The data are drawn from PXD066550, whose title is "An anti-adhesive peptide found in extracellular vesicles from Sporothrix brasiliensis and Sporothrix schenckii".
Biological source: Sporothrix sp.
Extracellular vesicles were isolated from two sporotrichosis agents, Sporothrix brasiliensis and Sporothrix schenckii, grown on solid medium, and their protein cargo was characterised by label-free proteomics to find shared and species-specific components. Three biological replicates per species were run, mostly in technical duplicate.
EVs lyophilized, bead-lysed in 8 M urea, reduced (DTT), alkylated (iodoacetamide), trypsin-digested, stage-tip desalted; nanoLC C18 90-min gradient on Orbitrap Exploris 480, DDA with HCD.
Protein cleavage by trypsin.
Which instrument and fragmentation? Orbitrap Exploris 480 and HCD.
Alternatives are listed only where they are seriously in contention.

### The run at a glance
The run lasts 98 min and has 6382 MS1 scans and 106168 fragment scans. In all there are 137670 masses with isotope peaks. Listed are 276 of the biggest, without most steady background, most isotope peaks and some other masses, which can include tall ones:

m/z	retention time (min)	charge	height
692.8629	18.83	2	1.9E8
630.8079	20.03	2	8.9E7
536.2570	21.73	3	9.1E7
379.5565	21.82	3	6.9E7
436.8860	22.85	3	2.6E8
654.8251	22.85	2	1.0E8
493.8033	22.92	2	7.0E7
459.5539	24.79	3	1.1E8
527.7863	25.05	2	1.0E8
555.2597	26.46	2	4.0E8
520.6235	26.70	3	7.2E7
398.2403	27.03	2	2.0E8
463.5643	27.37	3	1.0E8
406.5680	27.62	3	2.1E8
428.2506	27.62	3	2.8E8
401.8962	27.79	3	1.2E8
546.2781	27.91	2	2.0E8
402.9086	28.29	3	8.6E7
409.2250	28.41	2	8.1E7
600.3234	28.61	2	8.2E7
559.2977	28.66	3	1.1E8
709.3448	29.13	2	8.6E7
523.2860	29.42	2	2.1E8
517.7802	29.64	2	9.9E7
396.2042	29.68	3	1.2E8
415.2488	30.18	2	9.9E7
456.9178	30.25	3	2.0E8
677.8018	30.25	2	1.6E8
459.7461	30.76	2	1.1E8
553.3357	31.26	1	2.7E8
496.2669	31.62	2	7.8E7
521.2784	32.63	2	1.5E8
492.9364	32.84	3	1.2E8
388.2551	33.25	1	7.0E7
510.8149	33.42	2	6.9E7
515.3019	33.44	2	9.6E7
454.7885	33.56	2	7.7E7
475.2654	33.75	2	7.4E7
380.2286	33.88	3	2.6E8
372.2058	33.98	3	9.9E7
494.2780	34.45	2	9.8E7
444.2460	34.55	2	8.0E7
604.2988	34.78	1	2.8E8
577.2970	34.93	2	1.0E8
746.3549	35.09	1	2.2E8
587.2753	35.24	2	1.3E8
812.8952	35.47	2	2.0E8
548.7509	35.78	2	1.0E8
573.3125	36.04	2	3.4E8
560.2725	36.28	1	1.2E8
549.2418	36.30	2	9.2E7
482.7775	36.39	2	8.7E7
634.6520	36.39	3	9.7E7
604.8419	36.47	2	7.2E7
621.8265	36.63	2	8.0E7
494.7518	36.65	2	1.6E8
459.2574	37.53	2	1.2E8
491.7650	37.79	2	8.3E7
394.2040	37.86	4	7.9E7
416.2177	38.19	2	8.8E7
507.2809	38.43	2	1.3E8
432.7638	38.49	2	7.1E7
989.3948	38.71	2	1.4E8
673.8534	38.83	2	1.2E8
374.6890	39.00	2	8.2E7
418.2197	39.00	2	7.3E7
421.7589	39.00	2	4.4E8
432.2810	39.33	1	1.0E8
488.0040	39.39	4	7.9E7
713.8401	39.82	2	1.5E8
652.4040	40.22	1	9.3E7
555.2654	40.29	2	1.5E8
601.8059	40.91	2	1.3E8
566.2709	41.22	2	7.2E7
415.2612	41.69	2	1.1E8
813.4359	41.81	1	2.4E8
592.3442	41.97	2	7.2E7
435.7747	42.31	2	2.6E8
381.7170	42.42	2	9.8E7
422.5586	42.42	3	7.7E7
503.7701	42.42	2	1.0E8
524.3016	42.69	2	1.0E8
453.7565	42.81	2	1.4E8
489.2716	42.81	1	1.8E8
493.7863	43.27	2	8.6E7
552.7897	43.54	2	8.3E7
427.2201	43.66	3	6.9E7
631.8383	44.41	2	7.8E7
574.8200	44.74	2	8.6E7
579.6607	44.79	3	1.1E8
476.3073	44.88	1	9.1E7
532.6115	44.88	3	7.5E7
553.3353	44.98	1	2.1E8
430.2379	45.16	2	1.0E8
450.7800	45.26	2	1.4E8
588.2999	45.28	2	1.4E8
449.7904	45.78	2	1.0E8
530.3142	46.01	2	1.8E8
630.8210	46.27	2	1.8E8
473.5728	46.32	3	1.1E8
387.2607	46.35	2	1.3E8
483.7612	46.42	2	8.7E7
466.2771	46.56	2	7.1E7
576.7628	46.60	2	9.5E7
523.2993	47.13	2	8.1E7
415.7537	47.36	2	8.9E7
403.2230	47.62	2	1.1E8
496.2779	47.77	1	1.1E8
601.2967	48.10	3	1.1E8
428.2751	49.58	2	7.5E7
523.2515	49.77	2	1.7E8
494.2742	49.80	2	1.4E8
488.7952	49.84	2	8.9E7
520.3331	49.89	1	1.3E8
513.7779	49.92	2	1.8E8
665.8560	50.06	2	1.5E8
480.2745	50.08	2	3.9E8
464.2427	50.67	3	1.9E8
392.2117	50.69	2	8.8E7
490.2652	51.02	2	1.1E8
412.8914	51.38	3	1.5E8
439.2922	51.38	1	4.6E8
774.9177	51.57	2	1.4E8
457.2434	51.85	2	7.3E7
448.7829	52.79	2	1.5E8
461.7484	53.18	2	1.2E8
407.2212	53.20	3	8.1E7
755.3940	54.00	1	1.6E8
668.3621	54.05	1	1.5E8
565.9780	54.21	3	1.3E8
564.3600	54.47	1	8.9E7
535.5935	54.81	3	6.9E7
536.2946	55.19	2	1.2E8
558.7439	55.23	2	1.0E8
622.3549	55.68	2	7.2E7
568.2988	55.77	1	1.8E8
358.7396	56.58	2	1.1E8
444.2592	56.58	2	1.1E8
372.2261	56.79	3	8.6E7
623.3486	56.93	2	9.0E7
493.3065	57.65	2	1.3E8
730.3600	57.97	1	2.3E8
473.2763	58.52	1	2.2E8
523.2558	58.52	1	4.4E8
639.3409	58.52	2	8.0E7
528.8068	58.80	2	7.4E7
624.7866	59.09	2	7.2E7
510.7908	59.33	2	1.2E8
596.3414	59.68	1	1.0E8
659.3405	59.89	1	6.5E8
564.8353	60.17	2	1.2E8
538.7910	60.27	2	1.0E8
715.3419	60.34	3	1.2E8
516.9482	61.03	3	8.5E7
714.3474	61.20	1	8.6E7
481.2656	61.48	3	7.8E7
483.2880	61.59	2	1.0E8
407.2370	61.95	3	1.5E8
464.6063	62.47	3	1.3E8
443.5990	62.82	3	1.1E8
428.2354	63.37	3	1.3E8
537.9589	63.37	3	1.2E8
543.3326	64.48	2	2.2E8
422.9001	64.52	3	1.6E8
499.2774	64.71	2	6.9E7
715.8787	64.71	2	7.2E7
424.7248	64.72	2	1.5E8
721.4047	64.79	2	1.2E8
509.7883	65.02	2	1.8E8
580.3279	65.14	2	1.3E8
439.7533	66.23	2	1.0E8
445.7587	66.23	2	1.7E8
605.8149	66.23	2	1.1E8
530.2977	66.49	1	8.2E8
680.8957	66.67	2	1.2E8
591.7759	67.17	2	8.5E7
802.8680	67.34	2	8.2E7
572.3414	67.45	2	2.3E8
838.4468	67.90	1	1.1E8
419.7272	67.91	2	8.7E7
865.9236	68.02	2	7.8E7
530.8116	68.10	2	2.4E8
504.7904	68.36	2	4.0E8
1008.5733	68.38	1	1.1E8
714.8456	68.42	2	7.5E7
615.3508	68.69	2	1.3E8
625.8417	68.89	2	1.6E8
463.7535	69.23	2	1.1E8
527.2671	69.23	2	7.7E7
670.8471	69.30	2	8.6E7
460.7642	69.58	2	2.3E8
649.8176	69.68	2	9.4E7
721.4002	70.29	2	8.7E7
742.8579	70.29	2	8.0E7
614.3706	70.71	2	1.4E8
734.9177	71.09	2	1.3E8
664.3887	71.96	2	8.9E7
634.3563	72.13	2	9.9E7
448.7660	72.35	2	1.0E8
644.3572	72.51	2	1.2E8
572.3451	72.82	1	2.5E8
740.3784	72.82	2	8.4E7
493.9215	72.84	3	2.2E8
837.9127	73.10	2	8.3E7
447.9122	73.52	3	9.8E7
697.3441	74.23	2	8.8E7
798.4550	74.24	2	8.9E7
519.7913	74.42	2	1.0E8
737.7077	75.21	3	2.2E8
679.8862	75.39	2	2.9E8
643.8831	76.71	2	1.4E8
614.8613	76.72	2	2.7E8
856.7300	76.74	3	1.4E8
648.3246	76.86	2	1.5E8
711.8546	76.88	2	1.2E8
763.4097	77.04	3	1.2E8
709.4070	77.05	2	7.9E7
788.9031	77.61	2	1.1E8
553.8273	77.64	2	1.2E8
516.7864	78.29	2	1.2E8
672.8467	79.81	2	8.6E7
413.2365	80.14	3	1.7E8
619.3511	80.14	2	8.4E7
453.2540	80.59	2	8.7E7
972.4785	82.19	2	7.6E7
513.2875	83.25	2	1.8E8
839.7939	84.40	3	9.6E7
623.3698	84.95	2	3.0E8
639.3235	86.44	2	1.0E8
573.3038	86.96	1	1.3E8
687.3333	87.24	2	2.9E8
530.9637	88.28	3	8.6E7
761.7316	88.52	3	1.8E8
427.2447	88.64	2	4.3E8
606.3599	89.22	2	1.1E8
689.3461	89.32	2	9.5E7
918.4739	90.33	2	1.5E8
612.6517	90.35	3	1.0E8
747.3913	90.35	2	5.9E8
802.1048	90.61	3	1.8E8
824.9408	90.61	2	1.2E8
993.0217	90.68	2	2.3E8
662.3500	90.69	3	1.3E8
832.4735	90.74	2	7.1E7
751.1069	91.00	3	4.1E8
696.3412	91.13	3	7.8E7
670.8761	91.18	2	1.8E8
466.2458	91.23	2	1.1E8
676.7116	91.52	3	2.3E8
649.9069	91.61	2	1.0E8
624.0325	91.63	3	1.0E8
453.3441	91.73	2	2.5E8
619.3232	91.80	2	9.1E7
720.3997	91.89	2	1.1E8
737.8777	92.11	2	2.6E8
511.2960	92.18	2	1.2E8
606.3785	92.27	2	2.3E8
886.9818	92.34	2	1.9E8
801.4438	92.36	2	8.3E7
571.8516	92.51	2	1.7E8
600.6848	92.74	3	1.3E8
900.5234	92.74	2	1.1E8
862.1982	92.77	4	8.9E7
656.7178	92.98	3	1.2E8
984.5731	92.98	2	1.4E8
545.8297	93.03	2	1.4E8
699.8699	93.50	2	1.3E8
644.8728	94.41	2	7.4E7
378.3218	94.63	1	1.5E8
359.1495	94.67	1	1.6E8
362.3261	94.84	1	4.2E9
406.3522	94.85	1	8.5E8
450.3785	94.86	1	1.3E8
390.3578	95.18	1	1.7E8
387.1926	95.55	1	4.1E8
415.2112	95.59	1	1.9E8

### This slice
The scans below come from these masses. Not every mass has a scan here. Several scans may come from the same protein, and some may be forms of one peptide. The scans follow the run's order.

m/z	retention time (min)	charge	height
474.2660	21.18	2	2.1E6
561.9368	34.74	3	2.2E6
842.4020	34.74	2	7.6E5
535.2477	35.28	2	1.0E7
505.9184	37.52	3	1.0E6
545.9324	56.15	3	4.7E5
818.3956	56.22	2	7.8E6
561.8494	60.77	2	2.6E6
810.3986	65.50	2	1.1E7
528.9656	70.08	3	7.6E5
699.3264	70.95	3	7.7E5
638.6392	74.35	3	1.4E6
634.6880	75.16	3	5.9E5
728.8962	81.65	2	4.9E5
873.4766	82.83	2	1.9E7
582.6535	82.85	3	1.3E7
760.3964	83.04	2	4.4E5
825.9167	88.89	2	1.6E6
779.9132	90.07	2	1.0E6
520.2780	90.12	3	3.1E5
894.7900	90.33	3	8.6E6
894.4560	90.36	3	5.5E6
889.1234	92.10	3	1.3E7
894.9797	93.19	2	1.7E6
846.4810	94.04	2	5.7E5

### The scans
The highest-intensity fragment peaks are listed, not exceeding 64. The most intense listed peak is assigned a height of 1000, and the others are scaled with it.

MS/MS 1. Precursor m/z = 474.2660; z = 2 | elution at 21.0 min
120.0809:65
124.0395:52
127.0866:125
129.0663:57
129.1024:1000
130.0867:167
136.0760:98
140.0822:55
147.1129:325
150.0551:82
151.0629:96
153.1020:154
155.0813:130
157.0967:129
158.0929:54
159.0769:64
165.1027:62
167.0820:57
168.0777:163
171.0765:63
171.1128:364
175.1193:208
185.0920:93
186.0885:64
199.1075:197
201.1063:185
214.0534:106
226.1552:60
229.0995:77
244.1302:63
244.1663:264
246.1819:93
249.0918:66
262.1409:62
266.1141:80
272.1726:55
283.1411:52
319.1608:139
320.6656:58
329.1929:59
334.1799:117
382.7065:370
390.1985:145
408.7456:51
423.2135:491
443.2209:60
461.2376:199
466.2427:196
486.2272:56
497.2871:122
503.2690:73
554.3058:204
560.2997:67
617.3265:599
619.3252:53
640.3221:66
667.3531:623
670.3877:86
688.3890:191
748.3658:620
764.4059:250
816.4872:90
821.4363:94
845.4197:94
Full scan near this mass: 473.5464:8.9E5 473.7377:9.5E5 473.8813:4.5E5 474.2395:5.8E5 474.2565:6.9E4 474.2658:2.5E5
Matched peaks:
y1-H2O 129.1024
y1 147.1129
y6 688.3890
y1-NH3 130.0867
y2 246.1819
y7 816.4872
y7(2+) 408.7456
Potential peptides:
#1 MKEIAEVK 90%
Probably co-isolated: TPMGVAAGDK, charge 2, m/z 473.74; its peaks: b2 199.1075, y2 262.1409, y3 319.1608, y4 390.1985, y5 461.2376, y7 617.3265, y8 748.3658, y9 845.4197

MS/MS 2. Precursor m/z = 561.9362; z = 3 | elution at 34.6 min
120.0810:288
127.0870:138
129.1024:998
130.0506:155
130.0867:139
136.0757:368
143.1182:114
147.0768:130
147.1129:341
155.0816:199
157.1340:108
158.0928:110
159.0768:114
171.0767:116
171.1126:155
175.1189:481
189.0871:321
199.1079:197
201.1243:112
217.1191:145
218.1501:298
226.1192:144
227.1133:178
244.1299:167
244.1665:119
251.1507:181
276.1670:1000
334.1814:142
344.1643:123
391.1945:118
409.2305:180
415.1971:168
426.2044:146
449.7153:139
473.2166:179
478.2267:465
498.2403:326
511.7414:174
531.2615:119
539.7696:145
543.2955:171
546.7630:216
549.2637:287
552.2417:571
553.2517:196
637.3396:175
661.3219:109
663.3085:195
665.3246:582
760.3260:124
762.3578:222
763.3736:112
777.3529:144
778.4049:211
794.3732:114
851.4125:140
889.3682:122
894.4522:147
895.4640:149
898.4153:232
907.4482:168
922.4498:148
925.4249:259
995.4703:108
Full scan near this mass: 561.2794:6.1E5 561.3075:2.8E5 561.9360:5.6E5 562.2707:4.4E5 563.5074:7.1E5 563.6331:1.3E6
Matched peaks:
y2 276.1670
b6 665.3246
b5 552.2417
y1 175.1189
y4 478.2267
y5 549.2637
b7 778.4049
y6 663.3085
b8 907.4482
y7 777.3529
y7-NH3 760.3260
y8-NH3 889.3682
y3 391.1945
y1-NH3 158.0928
a2 157.1340
Potential peptides:
#1 LADHDIIENNASDTR 99%

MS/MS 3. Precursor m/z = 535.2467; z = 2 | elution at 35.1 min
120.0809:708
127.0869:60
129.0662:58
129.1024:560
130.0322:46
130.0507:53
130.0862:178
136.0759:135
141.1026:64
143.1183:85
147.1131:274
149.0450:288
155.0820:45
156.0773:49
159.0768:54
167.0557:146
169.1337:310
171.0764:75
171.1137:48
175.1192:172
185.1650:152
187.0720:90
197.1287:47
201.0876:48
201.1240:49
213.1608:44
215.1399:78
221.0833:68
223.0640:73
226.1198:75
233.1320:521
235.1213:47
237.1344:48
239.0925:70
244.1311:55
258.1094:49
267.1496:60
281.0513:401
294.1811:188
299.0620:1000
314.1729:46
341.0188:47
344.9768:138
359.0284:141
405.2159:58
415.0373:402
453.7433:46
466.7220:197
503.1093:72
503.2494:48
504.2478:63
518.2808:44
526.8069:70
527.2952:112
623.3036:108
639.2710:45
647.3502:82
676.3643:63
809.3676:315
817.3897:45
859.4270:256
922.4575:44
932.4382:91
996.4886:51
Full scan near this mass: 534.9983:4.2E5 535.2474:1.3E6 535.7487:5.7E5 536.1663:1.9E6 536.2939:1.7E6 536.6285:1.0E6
Matched peaks:
imm F 120.0809
y1-H2O 129.1024
a2 233.1320
y7 809.3676
y1 147.1131
y2 294.1811
y1-NH3 130.0862
y5 623.3036
y3-H2O 405.2159
int(GEA) 258.1094
prec-CH4SO(2+) 503.2494
b2-CH4SO 197.1287
y8 922.4575
Potential peptides:
#1 M(ox)IGEAEEFK 99%

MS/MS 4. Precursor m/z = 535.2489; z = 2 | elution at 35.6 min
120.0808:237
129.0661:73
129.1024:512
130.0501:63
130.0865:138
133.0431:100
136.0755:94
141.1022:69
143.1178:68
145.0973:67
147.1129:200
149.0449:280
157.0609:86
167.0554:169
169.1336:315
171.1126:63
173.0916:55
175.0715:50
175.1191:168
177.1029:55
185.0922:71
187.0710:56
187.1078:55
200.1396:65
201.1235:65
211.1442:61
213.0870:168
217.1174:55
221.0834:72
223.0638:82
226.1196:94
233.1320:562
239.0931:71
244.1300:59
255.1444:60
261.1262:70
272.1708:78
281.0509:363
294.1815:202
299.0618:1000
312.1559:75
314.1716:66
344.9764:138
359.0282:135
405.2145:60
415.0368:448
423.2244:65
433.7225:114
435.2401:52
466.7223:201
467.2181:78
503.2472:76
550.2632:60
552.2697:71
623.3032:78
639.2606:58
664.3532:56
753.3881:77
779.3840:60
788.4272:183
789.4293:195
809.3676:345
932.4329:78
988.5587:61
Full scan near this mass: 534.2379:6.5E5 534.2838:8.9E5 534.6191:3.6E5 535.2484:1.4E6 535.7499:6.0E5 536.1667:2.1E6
Same precursor as scan 3. The peaks in common include scan 3's y1, y2, y5 and y7.
Matched peaks:
a2 233.1320
y1-H2O 129.1024
y7 809.3676
imm F 120.0808
y2 294.1815
y1 147.1129
y1-NH3 130.0865
y5 623.3032
prec-CH4SO(2+) 503.2472
y5(2+) 312.1559
y4 552.2697
b2 261.1262
y3 423.2244
y3-H2O 405.2145
Potential peptides:
#1 M(ox)IGEAEEFK 99%

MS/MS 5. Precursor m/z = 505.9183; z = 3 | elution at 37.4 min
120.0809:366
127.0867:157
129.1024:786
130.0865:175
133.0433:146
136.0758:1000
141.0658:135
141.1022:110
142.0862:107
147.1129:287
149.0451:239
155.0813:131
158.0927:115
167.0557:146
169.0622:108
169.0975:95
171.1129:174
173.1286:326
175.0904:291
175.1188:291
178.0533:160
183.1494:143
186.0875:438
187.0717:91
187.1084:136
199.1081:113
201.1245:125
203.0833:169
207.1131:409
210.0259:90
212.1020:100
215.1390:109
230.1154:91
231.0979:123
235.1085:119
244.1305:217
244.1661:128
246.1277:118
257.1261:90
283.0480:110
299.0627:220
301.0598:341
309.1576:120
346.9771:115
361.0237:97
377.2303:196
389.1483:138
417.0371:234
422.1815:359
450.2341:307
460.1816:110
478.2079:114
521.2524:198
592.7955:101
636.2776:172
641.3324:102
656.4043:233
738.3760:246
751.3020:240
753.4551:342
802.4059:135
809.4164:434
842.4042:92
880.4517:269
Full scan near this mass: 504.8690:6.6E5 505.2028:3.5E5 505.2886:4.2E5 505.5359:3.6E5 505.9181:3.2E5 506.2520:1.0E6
Matched peaks:
imm Y 136.0758
y1-H2O 129.1024
a2 207.1131
y1 147.1129
y2-NH3 244.1305
y1-NH3 130.0865
imm C(cam) 133.0433
y4-NH3(2+) 231.0979
b2 235.1085
y4 478.2079
y11(2+) 641.3324
y10(2+) 592.7955
y7 842.4042
Potential peptides:
#1 YAPTQLNHIC(cam)GNK 90%

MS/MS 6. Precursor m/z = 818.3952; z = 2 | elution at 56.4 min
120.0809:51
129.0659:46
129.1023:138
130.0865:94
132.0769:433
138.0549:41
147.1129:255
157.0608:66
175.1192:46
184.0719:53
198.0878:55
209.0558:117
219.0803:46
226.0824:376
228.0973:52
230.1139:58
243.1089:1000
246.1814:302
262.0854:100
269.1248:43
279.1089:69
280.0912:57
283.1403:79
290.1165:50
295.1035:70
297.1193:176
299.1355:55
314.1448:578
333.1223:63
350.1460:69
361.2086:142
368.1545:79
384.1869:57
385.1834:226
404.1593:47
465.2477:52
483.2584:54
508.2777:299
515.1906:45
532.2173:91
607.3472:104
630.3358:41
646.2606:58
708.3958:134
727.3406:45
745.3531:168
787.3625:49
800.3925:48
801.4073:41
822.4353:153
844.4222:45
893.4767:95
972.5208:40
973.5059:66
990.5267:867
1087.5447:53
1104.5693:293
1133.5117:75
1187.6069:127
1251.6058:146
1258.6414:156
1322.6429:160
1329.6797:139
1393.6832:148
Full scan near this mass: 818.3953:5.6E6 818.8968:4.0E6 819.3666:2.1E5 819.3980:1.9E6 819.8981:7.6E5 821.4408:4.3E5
Matched peaks:
b2 243.1089
y9 990.5267
b3 314.1448
b2-NH3 226.0824
y2 246.1814
y4 508.2777
y10 1104.5693
y1 147.1129
b4 385.1834
b3-NH3 297.1193
y12 1322.6429
y12-CH4SO 1258.6414
y7 822.4353
y13 1393.6832
y11 1251.6058
y3 361.2086
y13-CH4SO 1329.6797
y1-H2O 129.1023
y6 708.3958
y11-CH4SO 1187.6069
y5 607.3472
int(M(ox)N) 262.0854
y8 893.4767
y1-NH3 130.0865
b5 532.2173
b4-NH3 368.1545
int(NPA) 283.1403
y9-NH3 973.5059
int(AM(ox)N) 333.1223
b6 646.2606
int(PANT) 384.1869
int(PANTV) 483.2584
y10-NH3 1087.5447
imm F 120.0809
int(AAM(ox)) 290.1165
int(AAM(ox)N) 404.1593
int(AM(ox)) 219.0803
b5-NH3 515.1906
y9-H2O 972.5208
Potential peptides:
#1 NQAAM(ox)NPANTVFDVK 99%

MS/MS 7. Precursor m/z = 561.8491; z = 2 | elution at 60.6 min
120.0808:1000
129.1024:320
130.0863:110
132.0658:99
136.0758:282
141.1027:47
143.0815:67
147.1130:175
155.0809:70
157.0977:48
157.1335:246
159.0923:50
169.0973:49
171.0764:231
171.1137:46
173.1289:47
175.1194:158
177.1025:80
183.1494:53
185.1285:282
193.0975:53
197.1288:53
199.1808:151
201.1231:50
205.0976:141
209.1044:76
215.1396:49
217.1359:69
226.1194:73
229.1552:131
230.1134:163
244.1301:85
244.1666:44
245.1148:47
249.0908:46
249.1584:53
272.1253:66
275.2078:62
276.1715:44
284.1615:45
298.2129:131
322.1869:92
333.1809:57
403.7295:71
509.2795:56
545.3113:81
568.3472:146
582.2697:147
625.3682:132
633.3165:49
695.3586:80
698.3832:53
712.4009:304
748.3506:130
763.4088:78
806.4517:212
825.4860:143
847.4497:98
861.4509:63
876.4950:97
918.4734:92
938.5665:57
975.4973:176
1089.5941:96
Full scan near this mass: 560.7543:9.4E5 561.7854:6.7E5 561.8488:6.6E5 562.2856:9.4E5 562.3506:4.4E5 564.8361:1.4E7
Matched peaks:
y1-H2O 129.1024
y8 712.4009
b2 185.1285
a2 157.1335
y1 147.1130
y6 568.3472
y9 825.4860
y7 625.3682
b3 298.2129
y1-NH3 130.0863
y10 938.5665
Potential peptides:
#1 AIIISGPPGIGK 99%

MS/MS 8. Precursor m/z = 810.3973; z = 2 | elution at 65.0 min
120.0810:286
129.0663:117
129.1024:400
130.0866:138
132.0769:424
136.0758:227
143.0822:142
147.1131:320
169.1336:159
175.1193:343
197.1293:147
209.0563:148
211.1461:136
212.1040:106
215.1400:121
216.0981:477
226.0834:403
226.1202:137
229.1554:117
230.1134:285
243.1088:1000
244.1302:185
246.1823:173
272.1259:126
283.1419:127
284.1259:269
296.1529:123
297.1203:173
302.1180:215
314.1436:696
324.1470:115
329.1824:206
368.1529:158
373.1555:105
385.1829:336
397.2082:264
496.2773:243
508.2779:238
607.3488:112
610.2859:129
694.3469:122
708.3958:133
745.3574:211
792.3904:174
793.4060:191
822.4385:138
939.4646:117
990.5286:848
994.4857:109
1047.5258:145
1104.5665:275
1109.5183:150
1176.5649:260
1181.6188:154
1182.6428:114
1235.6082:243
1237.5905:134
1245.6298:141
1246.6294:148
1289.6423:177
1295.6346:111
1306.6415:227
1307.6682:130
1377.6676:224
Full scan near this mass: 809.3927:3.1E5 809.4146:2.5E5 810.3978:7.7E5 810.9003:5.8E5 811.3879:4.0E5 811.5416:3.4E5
Relative to scan 6, the neutral mass is about 16.00 Da lighter. Shared peaks include scan 6's y1, y2, y4, y5, y6, y7, y9 and y10. Shifted by that mass: scan 6's y11 to 1235.6082, y12 to 1306.6415, y13 to 1377.6676.
Matched peaks:
b2 243.1088
y9 990.5286
b3 314.1436
int(NT) 216.0981
b2-NH3 226.0834
y1-H2O 129.1024
b4 385.1829
y1 147.1131
imm F 120.0810
y10 1104.5665
y11 1235.6082
y4 508.2779
y12 1306.6415
y13 1377.6676
b3-NH3 297.1203
y2 246.1823
b4-NH3 368.1529
int(AA) 143.0822
y7 822.4385
y1-NH3 130.0866
y6 708.3958
int(NPA) 283.1419
y2-NH3 229.1554
y5 607.3488
int(NP) 212.1040
Potential peptides:
#1 NQAAMNPANTVFDVK 99%

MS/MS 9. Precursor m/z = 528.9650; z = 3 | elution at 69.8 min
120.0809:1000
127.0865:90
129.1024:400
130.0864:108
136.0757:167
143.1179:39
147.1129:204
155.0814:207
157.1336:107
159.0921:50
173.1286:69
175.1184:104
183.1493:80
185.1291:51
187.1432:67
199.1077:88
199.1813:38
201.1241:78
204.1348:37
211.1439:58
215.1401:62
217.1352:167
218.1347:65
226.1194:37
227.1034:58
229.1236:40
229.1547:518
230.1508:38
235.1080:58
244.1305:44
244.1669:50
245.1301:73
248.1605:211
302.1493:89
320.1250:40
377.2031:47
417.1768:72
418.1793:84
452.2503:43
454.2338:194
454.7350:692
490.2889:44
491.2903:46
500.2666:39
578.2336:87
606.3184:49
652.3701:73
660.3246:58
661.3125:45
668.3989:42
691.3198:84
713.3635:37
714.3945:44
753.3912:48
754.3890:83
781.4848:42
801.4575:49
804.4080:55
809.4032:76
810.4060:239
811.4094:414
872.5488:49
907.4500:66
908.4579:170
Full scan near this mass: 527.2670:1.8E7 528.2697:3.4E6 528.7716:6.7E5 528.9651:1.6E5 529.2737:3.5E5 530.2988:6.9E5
Matched peaks:
y1 175.1184
y4 578.2336
y5 691.3198
y6 804.4080
b7 781.4848
b6 668.3989
b2 230.1508
Potential peptides:
#1 KTEVPLILIC(cam)NER 90%

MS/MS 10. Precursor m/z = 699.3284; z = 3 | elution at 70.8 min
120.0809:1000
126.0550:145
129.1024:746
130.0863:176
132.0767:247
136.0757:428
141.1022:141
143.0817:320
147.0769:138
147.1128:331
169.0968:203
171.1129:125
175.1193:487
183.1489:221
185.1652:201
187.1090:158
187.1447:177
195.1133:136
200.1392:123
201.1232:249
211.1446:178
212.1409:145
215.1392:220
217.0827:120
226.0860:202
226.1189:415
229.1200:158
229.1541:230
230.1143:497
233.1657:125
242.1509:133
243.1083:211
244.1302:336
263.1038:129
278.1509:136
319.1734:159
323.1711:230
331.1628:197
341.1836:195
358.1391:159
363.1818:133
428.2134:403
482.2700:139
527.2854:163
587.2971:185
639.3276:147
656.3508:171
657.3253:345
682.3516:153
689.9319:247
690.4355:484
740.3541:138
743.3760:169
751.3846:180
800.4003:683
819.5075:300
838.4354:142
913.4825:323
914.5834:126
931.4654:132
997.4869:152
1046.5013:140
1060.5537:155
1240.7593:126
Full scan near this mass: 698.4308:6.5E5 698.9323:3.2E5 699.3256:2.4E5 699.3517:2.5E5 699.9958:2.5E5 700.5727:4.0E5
Matched peaks:
imm F 120.0809
y8 800.4003
y1 175.1193
y9 913.4825
b2 243.1083
b2-NH3 226.0860
y6 656.3508
y7 743.3760
b3 358.1391
y3 319.1734
y10 1060.5537
y6-NH3 639.3276
y7-H2O(2+) 363.1818
Potential peptides:
#1 NQDFLSNGC(cam)FIGSSHLGSR 99%

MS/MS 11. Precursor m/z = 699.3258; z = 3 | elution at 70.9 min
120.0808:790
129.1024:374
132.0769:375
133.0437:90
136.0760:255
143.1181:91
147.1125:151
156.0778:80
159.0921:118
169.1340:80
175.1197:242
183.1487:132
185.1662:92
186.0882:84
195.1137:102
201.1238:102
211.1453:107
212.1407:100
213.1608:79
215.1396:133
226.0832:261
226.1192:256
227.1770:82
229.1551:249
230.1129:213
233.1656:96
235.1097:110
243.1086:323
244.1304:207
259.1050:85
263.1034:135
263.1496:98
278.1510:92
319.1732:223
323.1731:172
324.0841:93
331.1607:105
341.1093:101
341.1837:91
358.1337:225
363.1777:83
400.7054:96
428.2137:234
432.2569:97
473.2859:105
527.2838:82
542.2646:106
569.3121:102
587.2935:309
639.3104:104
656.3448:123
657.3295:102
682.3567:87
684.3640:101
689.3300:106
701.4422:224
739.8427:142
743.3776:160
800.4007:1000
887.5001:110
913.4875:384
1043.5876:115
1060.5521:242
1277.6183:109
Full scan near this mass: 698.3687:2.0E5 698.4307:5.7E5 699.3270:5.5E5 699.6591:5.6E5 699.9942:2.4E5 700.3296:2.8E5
Same precursor as scan 10 and at about the same time. The peaks in common include that scan's b3, y1, y3, y6, y7, y8, y9 and y10.
Matched peaks:
y8 800.4007
imm F 120.0808
y9 913.4875
b2 243.1086
b2-NH3 226.0832
y1 175.1197
y10 1060.5521
b3 358.1337
y3 319.1732
y7 743.3776
y14(2+) 739.8427
int(DF) 263.1034
y6 656.3448
int(DF-CO) 235.1097
y12 1277.6183
y12(2+) 639.3104
y5 569.3121
int(LS) 201.1238
b3-NH3 341.1093
y4 432.2569
y8(2+) 400.7054
imm C(cam) 133.0437
int(SNG) 259.1050
Potential peptides:
#1 NQDFLSNGC(cam)FIGSSHLGSR 99%

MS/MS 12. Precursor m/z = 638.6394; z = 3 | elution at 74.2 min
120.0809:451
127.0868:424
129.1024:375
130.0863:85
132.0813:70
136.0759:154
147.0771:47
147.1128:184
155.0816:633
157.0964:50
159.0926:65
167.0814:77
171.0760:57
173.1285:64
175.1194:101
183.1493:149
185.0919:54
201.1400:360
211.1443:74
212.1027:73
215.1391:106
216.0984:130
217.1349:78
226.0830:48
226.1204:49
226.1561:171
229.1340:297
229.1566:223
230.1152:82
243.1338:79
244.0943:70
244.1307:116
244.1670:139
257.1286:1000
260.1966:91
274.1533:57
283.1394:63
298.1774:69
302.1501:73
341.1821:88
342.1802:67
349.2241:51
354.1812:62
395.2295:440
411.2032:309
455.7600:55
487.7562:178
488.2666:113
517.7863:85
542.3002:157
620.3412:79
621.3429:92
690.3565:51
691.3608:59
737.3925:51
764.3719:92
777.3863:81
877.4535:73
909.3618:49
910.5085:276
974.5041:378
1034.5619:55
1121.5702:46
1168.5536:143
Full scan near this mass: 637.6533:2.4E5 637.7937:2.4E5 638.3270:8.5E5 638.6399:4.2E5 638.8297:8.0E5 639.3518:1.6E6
Matched peaks:
imm F 120.0809
y1-H2O 129.1024
y4-NH3(2+) 229.1340
y1 147.1128
imm Y 136.0759
y10 1168.5536
a2 216.0984
y2 260.1966
y1-NH3 130.0863
b2 244.0943
b2-H2O 226.0830
Potential peptides:
#1 NEFQ(deam)PKPFGDYDVDIK at M+1 35%
#2 N(deam)EFQPKPFGDYDVDIK at M+1 10%

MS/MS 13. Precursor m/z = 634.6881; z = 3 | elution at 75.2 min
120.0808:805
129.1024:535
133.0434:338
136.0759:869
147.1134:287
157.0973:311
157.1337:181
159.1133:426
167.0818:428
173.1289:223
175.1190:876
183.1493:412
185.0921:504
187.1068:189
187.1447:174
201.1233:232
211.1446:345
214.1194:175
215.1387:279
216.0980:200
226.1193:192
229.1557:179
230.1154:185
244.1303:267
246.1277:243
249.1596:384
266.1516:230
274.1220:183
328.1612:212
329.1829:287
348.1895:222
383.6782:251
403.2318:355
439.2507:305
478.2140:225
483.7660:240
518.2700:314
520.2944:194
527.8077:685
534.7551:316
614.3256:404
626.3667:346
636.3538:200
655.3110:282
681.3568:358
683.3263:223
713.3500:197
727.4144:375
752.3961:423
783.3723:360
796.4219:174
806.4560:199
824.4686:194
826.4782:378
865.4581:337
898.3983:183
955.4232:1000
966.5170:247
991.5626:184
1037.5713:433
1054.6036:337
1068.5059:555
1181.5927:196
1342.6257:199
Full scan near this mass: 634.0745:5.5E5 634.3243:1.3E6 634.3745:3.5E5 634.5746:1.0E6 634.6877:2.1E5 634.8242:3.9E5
Matched peaks:
imm Y 136.0759
y1-H2O 129.1024
b10 1037.5713
y8 752.3961
b4(2+) 249.1596
y7 681.3568
b5 626.3667
b8-H2O(2+) 439.2507
y1 147.1134
int(TAA) 244.1303
b9(2+) 483.7660
y4 348.1895
b16(2+) 806.4560
b7 824.4686
int(TAA-H2O) 226.1193
y2-NH3 187.1068
int(AAA) 214.1194
Potential peptides:
#1 RIINEPTAAAIAYGLGSGK 99%

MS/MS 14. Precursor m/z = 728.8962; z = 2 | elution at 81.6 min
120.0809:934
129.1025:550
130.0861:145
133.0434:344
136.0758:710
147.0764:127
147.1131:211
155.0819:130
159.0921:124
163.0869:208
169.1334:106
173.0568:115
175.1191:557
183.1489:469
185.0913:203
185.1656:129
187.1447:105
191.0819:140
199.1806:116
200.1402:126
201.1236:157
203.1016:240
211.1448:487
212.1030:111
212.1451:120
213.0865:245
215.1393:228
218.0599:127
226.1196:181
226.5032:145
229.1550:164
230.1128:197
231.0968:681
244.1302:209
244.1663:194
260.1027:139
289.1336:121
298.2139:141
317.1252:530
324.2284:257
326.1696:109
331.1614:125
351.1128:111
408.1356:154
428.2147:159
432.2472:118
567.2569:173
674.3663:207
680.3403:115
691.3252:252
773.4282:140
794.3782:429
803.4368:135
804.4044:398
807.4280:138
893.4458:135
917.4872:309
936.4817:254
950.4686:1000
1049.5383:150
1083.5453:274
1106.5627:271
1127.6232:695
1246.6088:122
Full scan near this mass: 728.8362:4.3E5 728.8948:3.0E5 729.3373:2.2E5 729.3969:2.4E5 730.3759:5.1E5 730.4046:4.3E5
Against scan 9, the neutral mass is about 128.10 Da lighter. Recurring here: scan 9's y1, y5 and y6.
Matched peaks:
y9 1127.6232
b2 231.0968
y1 175.1191
y6 804.4044
imm C(cam) 133.0434
y7 917.4872
int(PLI) 324.2284
y5 691.3252
b2-H2O 213.0865
a2 203.1016
int(EVP) 326.1696
Potential peptides:
#1 TEVPLILIC(cam)NER 95%

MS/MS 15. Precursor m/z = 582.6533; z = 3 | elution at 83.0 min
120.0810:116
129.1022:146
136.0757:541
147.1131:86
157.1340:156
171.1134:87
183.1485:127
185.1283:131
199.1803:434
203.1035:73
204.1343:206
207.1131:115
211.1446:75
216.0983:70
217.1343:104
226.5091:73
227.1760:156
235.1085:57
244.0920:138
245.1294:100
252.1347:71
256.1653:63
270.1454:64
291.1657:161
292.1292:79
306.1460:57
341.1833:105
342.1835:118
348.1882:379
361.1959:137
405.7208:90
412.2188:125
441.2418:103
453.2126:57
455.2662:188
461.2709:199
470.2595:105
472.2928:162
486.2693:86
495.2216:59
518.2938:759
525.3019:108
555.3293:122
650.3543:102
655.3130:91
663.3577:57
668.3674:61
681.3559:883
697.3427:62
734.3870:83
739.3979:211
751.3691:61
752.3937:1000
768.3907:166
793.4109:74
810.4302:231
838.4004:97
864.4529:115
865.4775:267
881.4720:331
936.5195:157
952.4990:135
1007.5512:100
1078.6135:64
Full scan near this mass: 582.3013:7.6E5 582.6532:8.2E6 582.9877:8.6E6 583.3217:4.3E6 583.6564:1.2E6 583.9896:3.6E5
Compared with scan 13, this peptide measures about 156.10 Da lighter. Shared peaks include scan 13's y1, y4, y7 and y8. Shifted by that mass: scan 13's b5 to 470.2595 (b4 here), b7 to 668.3674 (b6 here), b10 to 881.4720 (b9 here).
Matched peaks:
y8 752.3937
y7 681.3559
y6 518.2938
imm Y 136.0757
a2 199.1803
y4 348.1882
b9 881.4720
y9 865.4775
b8 810.4302
b7 739.3979
y2 204.1343
y5 461.2709
y3 291.1657
y10 936.5195
b2 227.1760
int(AI-CO) 157.1340
y1-H2O 129.1022
int(NE) 244.0920
int(AI) 185.1283
int(PTAAA) 412.2188
int(AY-CO) 207.1131
b9-NH3 864.4529
int(PTAAAI) 525.3019
y7(2+) 341.1833
b4 470.2595
b6-H2O 650.3543
y11 1007.5512
int(GL) 171.1134
y1 147.1131
y8-H2O 734.3870
int(AYG) 292.1292
b8-NH3 793.4109
int(PTA-H2O) 252.1347
int(NE-CO) 216.0983
int(PTA) 270.1454
int(AAI) 256.1653
b6 668.3674
int(AY) 235.1085
Potential peptides:
#1 IINEPTAAAIAYGLGSGK 99%

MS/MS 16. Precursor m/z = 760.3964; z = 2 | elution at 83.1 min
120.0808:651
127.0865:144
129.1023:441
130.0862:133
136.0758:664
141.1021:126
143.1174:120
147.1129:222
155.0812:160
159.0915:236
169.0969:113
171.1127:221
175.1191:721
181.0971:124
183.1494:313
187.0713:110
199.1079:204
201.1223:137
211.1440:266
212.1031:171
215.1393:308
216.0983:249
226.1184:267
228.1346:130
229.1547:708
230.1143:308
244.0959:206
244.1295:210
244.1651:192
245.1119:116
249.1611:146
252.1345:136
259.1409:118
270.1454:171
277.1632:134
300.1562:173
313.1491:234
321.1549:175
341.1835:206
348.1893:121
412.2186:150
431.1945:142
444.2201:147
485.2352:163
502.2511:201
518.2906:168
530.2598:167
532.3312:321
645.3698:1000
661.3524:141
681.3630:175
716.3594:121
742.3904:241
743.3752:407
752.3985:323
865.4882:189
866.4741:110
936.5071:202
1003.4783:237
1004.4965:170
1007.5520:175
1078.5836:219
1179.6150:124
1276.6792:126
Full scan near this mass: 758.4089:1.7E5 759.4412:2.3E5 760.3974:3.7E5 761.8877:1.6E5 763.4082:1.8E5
Against scan 15, this peptide measures about 226.16 Da lighter. Recurring here: scan 15's y1, y4, y6, y7, y8, y9, y10 and y11. Moved by the same mass: scan 15's b4 to 244.0959 (b2 here).
Matched peaks:
imm Y 136.0758
y1-H2O 129.1023
y8 752.3985
int(TAA-H2O) 226.1184
a2 216.0983
a3 313.1491
y1 147.1129
y12 1078.5836
int(TAA) 244.1295
b2 244.0959
int(PTAA) 341.1835
y10 936.5071
y9 865.4882
y11 1007.5520
y7 681.3630
int(PTA) 270.1454
y6 518.2906
int(PTAAA) 412.2186
int(PTA-H2O) 252.1345
y1-NH3 130.0862
int(GLG) 228.1346
y14 1276.6792
y13 1179.6150
y4 348.1893
Potential peptides:
#1 NEPTAAAIAYGLGSGK 99%

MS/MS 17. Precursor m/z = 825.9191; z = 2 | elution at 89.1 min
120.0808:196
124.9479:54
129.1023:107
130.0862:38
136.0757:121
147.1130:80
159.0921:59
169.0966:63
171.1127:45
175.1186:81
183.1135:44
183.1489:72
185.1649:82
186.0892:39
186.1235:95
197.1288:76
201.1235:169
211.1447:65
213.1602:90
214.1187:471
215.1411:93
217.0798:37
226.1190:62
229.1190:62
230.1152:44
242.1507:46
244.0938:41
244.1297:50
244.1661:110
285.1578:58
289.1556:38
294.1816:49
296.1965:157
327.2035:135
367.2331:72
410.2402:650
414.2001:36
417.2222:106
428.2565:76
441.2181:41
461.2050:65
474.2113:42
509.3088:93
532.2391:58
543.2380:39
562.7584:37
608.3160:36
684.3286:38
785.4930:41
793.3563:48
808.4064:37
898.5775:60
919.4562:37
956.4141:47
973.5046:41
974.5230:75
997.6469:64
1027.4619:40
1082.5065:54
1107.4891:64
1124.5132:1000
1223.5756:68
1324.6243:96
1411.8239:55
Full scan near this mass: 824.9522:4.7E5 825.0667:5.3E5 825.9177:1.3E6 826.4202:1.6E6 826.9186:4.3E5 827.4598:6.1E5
Matched peaks:
y9 1124.5132
b4-H2O 410.2402
b2 214.1187
imm F 120.0808
int(TV) 201.1235
b3 327.2035
imm Y 136.0757
y3 417.2222
y11 1324.6243
a2 186.1235
b5-H2O 509.3088
int(VI) 213.1602
int(VI-CO) 185.1649
y1 175.1186
b4 428.2565
int(VP) 197.1288
y10 1223.5756
y9-NH3 1107.4891
int(PA) 169.0966
y4 532.2391
y6 793.3563
y7 956.4141
int(TV-H2O) 183.1135
y8 1027.4619
y9(2+) 562.7584
Potential peptides:
#1 (carb)-AVITVPAYFNDNQR 85%

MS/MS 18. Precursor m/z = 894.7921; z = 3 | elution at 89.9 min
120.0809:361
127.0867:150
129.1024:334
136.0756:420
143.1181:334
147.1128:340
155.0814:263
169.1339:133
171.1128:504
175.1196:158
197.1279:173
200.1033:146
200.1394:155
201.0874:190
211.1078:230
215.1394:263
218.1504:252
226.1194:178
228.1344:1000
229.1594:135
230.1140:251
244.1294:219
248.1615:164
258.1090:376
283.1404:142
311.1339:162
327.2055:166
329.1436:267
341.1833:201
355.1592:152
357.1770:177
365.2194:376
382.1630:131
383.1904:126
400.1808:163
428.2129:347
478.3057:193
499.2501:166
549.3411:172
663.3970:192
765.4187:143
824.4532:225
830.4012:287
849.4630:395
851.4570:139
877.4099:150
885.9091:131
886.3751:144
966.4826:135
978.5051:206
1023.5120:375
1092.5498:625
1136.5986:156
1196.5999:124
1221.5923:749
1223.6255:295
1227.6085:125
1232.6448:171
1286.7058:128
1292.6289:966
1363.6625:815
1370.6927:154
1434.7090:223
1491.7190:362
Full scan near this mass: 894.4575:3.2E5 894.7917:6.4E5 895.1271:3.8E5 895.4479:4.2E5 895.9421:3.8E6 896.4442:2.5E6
Matched peaks:
b2 228.1344
imm Y 136.0756
y19-NH3(2+) 1023.5120
imm F 120.0809
y1 147.1128
y1-H2O 129.1024
b2-NH3 211.1078
int(QVQ(deam)) 357.1770
y11 1232.6448
b3 327.2055
y2 248.1615
a2 200.1394
int(PQE) 355.1592
y7 765.4187
y18-H2O(2+) 966.4826
y22(2+) 1227.6085
Potential peptides:
#1 VQVQ(deam)YLGSTHTFSPQEISAM(ox)VLTK at M+1 40%
#2 VQVQYLGSTHTFSPQ(deam)EISAM(ox)VLTK at M+1 20%
#3 VQVQYLGSTHTFSPQEISAM(ox)VLTK at M+2 10%
Deamidation and a 13C precursor both add about 1 Da.

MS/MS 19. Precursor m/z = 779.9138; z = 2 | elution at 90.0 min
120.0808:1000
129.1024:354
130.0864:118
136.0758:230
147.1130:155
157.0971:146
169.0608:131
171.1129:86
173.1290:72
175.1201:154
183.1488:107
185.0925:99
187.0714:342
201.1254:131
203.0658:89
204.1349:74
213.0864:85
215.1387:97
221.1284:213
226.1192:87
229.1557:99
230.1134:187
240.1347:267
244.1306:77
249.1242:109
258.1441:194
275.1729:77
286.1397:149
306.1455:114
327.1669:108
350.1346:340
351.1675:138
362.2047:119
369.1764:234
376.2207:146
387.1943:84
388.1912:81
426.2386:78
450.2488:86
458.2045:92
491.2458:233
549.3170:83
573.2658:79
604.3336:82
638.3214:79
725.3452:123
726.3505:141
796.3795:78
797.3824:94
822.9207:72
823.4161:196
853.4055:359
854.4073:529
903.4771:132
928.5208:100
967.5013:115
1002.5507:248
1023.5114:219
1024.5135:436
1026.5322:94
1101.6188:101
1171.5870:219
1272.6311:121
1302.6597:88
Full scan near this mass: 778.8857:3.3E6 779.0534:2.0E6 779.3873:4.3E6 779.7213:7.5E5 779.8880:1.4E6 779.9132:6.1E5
Matched peaks:
y1-H2O 129.1024
y10 1002.5507
y5 491.2458
y1 147.1130
y9 903.4771
y4 362.2047
y1-NH3 130.0864
y11 1101.6188
b4 458.2045
y6 604.3336
y2 204.1349
Potential peptides:
#1 MPTQVVDALIEGTGK 90%
Probably co-isolated: EGVTFGIGASFDTQK, charge 2, m/z 778.89; its peaks: b2 187.0714, y2 275.1729, b3 286.1397, y3 376.2207, y6 725.3452, y8 853.4055, y10 1023.5114

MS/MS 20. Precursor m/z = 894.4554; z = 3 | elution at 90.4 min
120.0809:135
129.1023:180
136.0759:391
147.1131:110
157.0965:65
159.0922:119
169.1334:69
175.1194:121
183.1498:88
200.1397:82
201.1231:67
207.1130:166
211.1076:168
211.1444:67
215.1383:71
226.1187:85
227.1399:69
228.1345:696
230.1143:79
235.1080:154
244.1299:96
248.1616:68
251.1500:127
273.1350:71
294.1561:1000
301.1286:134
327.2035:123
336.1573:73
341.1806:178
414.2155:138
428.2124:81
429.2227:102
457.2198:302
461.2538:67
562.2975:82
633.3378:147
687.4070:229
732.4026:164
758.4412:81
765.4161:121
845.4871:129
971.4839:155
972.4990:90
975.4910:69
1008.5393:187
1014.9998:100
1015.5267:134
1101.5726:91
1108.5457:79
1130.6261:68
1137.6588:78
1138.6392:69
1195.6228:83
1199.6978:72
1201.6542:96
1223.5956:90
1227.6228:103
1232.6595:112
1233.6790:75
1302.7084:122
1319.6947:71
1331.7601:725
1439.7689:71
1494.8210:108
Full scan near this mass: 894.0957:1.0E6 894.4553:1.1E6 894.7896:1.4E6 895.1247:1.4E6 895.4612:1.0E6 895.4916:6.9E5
Matched peaks:
b2 228.1345
imm Y 136.0759
y1-H2O 129.1023
b2-NH3 211.1076
b6 732.4026
imm F 120.0809
b3 327.2035
y7 765.4161
y11 1232.6595
y1 147.1131
y22(2+) 1227.6228
y22-CH4SO(2+) 1195.6228
a2 200.1397
int(TFS) 336.1573
y12 1319.6947
y18(2+) 975.4910
y2 248.1616
Potential peptides:
#1 VQVQ(deam)YLGSTHTFSPQEISAM(ox)VLTK 85%

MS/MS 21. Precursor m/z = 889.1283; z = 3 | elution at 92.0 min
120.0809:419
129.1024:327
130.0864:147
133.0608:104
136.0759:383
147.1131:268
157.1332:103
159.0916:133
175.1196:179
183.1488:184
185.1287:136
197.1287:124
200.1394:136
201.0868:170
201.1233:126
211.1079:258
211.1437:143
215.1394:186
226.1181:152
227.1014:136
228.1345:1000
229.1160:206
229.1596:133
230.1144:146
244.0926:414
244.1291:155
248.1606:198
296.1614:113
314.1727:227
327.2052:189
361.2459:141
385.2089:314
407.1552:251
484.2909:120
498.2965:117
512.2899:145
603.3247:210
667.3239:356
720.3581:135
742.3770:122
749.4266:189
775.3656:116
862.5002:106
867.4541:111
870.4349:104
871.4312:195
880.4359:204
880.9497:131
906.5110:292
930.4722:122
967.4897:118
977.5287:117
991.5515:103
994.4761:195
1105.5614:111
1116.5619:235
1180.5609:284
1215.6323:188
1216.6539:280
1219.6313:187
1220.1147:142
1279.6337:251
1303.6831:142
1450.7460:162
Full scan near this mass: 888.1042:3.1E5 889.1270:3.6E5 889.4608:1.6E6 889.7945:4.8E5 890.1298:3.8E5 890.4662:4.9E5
Matched peaks:
b2 228.1345
imm F 120.0809
imm Y 136.0759
y1-H2O 129.1024
y11 1216.6539
y1 147.1131
b2-NH3 211.1079
y2 248.1606
b3 327.2052
y7 749.4266
y13 1450.7460
y1-NH3 130.0864
y12 1303.6831
y3 361.2459
a2 200.1394
y17-NH3(2+) 930.4722
y18(2+) 967.4897
y20(2+) 1105.5614
y8 862.5002
y9 991.5515
Potential peptides:
#1 VQVQYLGSTHTFSPQEISAMVLTK at M+1 80%
#2 VQVQ(deam)YLGSTHTFSPQEISAMVLTK 10%
Deamidation and a 13C precursor both add about 1 Da.

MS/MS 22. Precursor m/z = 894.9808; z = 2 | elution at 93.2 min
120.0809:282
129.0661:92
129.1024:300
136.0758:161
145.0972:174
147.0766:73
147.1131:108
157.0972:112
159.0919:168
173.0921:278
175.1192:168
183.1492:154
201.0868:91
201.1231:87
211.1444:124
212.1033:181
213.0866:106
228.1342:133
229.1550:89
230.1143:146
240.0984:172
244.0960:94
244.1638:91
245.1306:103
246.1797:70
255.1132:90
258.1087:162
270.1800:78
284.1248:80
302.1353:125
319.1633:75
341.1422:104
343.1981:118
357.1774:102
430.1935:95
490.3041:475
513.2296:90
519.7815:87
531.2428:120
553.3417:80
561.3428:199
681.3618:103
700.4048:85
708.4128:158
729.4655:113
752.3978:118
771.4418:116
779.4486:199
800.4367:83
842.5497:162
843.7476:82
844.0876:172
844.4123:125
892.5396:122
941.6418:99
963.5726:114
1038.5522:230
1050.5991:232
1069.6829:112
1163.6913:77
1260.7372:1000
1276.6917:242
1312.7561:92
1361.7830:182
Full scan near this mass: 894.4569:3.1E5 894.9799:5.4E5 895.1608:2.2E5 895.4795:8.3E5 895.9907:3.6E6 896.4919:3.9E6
Matched peaks:
a1 129.1024
y14 1276.6917
imm Y 136.0758
y8 752.3978
b1 157.0972
y1 147.1131
y7 681.3618
b2 270.1800
Potential peptides:
#1 (carb)-IINEPTAAAIAYGLGSGK 40%

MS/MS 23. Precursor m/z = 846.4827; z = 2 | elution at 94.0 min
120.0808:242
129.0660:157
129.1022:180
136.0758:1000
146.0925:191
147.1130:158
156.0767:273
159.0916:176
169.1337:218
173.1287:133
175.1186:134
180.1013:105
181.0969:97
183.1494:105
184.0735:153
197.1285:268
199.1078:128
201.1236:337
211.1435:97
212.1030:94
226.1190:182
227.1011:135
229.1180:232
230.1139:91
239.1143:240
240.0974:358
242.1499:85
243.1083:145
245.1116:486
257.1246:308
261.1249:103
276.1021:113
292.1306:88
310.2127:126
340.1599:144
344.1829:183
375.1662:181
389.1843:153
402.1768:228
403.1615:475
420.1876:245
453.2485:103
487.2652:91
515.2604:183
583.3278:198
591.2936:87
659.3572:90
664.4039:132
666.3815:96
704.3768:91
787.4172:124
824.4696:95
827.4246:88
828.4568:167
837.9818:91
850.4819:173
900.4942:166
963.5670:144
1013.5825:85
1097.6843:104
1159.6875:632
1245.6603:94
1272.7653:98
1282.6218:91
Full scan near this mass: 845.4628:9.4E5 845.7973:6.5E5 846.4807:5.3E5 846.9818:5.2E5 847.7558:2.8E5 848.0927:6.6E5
Matched peaks:
imm Y 136.0758
y9 1159.6875
b3-NH3 403.1615
b2-NH3 240.0974
b2 257.1246
int(PV) 197.1285
b3 420.1876
b2-H2O 239.1143
b3-H2O 402.1768
int(PV-CO) 169.1337
b4-H2O 515.2604
y1-H2O 129.1022
imm W 159.0916
y6 850.4819
y1 147.1130
y7 963.5670
y5 664.4039
int(LPV) 310.2127
int(PVLWYQ) 787.4172
int(LP-CO) 183.1494
y10 1272.7653
int(LP) 211.1435
b7-H2O 824.4696
int(PVLWY) 659.3572
int(QY) 292.1306
int(LWYQ) 591.2936
int(QL) 242.1499
Potential peptides:
#1 QQYLPVLWYQLIK 99%

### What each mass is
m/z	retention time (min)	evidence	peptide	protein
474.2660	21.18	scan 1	MKEIAEVK	SSB1
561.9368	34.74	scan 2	LADHDIIENNASDTR	rfc1
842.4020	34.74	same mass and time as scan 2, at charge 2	LADHDIIENNASDTR	rfc1
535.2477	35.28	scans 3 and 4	M(ox)IGEAEEFK	a variant or close relative of SSB1
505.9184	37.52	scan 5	YAPTQLNHIC(cam)GNK	a variant or close relative of rfc1
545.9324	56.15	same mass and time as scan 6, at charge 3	NQAAM(ox)NPANTVFDVK	SSB1
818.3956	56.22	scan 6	NQAAM(ox)NPANTVFDVK	SSB1
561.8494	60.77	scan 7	AIIISGPPGIGK	rfc1
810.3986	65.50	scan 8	NQAAMNPANTVFDVK	SSB1
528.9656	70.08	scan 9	KTEVPLILIC(cam)NER	rfc1
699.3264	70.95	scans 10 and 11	NQDFLSNGC(cam)FIGSSHLGSR	Secondary metabolism biosynthetic enzyme (A0ABP0D3D0)
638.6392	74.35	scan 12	NEFQ(deam)PKPFGDYDVDIK at M+1 (only a guess)	Secondary metabolism biosynthetic enzyme (A0ABP0D3D0), if the peptide is right
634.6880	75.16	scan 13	RIINEPTAAAIAYGLGSGK	SSB1
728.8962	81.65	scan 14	TEVPLILIC(cam)NER	rfc1
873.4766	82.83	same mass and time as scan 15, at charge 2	IINEPTAAAIAYGLGSGK	SSB1
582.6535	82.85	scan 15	IINEPTAAAIAYGLGSGK	SSB1
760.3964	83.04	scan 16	NEPTAAAIAYGLGSGK	SSB1
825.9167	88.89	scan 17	(carb)-AVITVPAYFNDNQR	SSB1
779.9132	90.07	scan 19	MPTQVVDALIEGTGK	a variant or close relative of rfc1
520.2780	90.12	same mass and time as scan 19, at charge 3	MPTQVVDALIEGTGK	a variant or close relative of rfc1
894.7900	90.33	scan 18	VQVQ(deam)YLGSTHTFSPQEISAM(ox)VLTK at M+1 (only a guess)	SSB1, if the peptide is right
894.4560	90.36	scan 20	VQVQ(deam)YLGSTHTFSPQEISAM(ox)VLTK	SSB1
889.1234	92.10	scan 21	VQVQYLGSTHTFSPQEISAMVLTK at M+1 (uncertain)	SSB1
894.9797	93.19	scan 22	(carb)-IINEPTAAAIAYGLGSGK (only a guess)	SSB1, if the peptide is right
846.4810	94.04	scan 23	QQYLPVLWYQLIK	rfc1

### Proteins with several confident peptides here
- Scans 1, 3, 4, 6, 8, 13, 15, 16, 17, 20 and 21: 8 peptides of Heat shock protein ssb1 (SSB1, A0ABP0DAU6, Sporothrix epigloea) or of its close relatives. Scans 18 and 22 may belong here too.
- Scans 2, 5, 7, 9, 14, 19 and 23: 7 peptides of Replication factor C subunit 1 (rfc1, A0ABP0CJU4, Sporothrix eucalyptigena) or of its close relatives.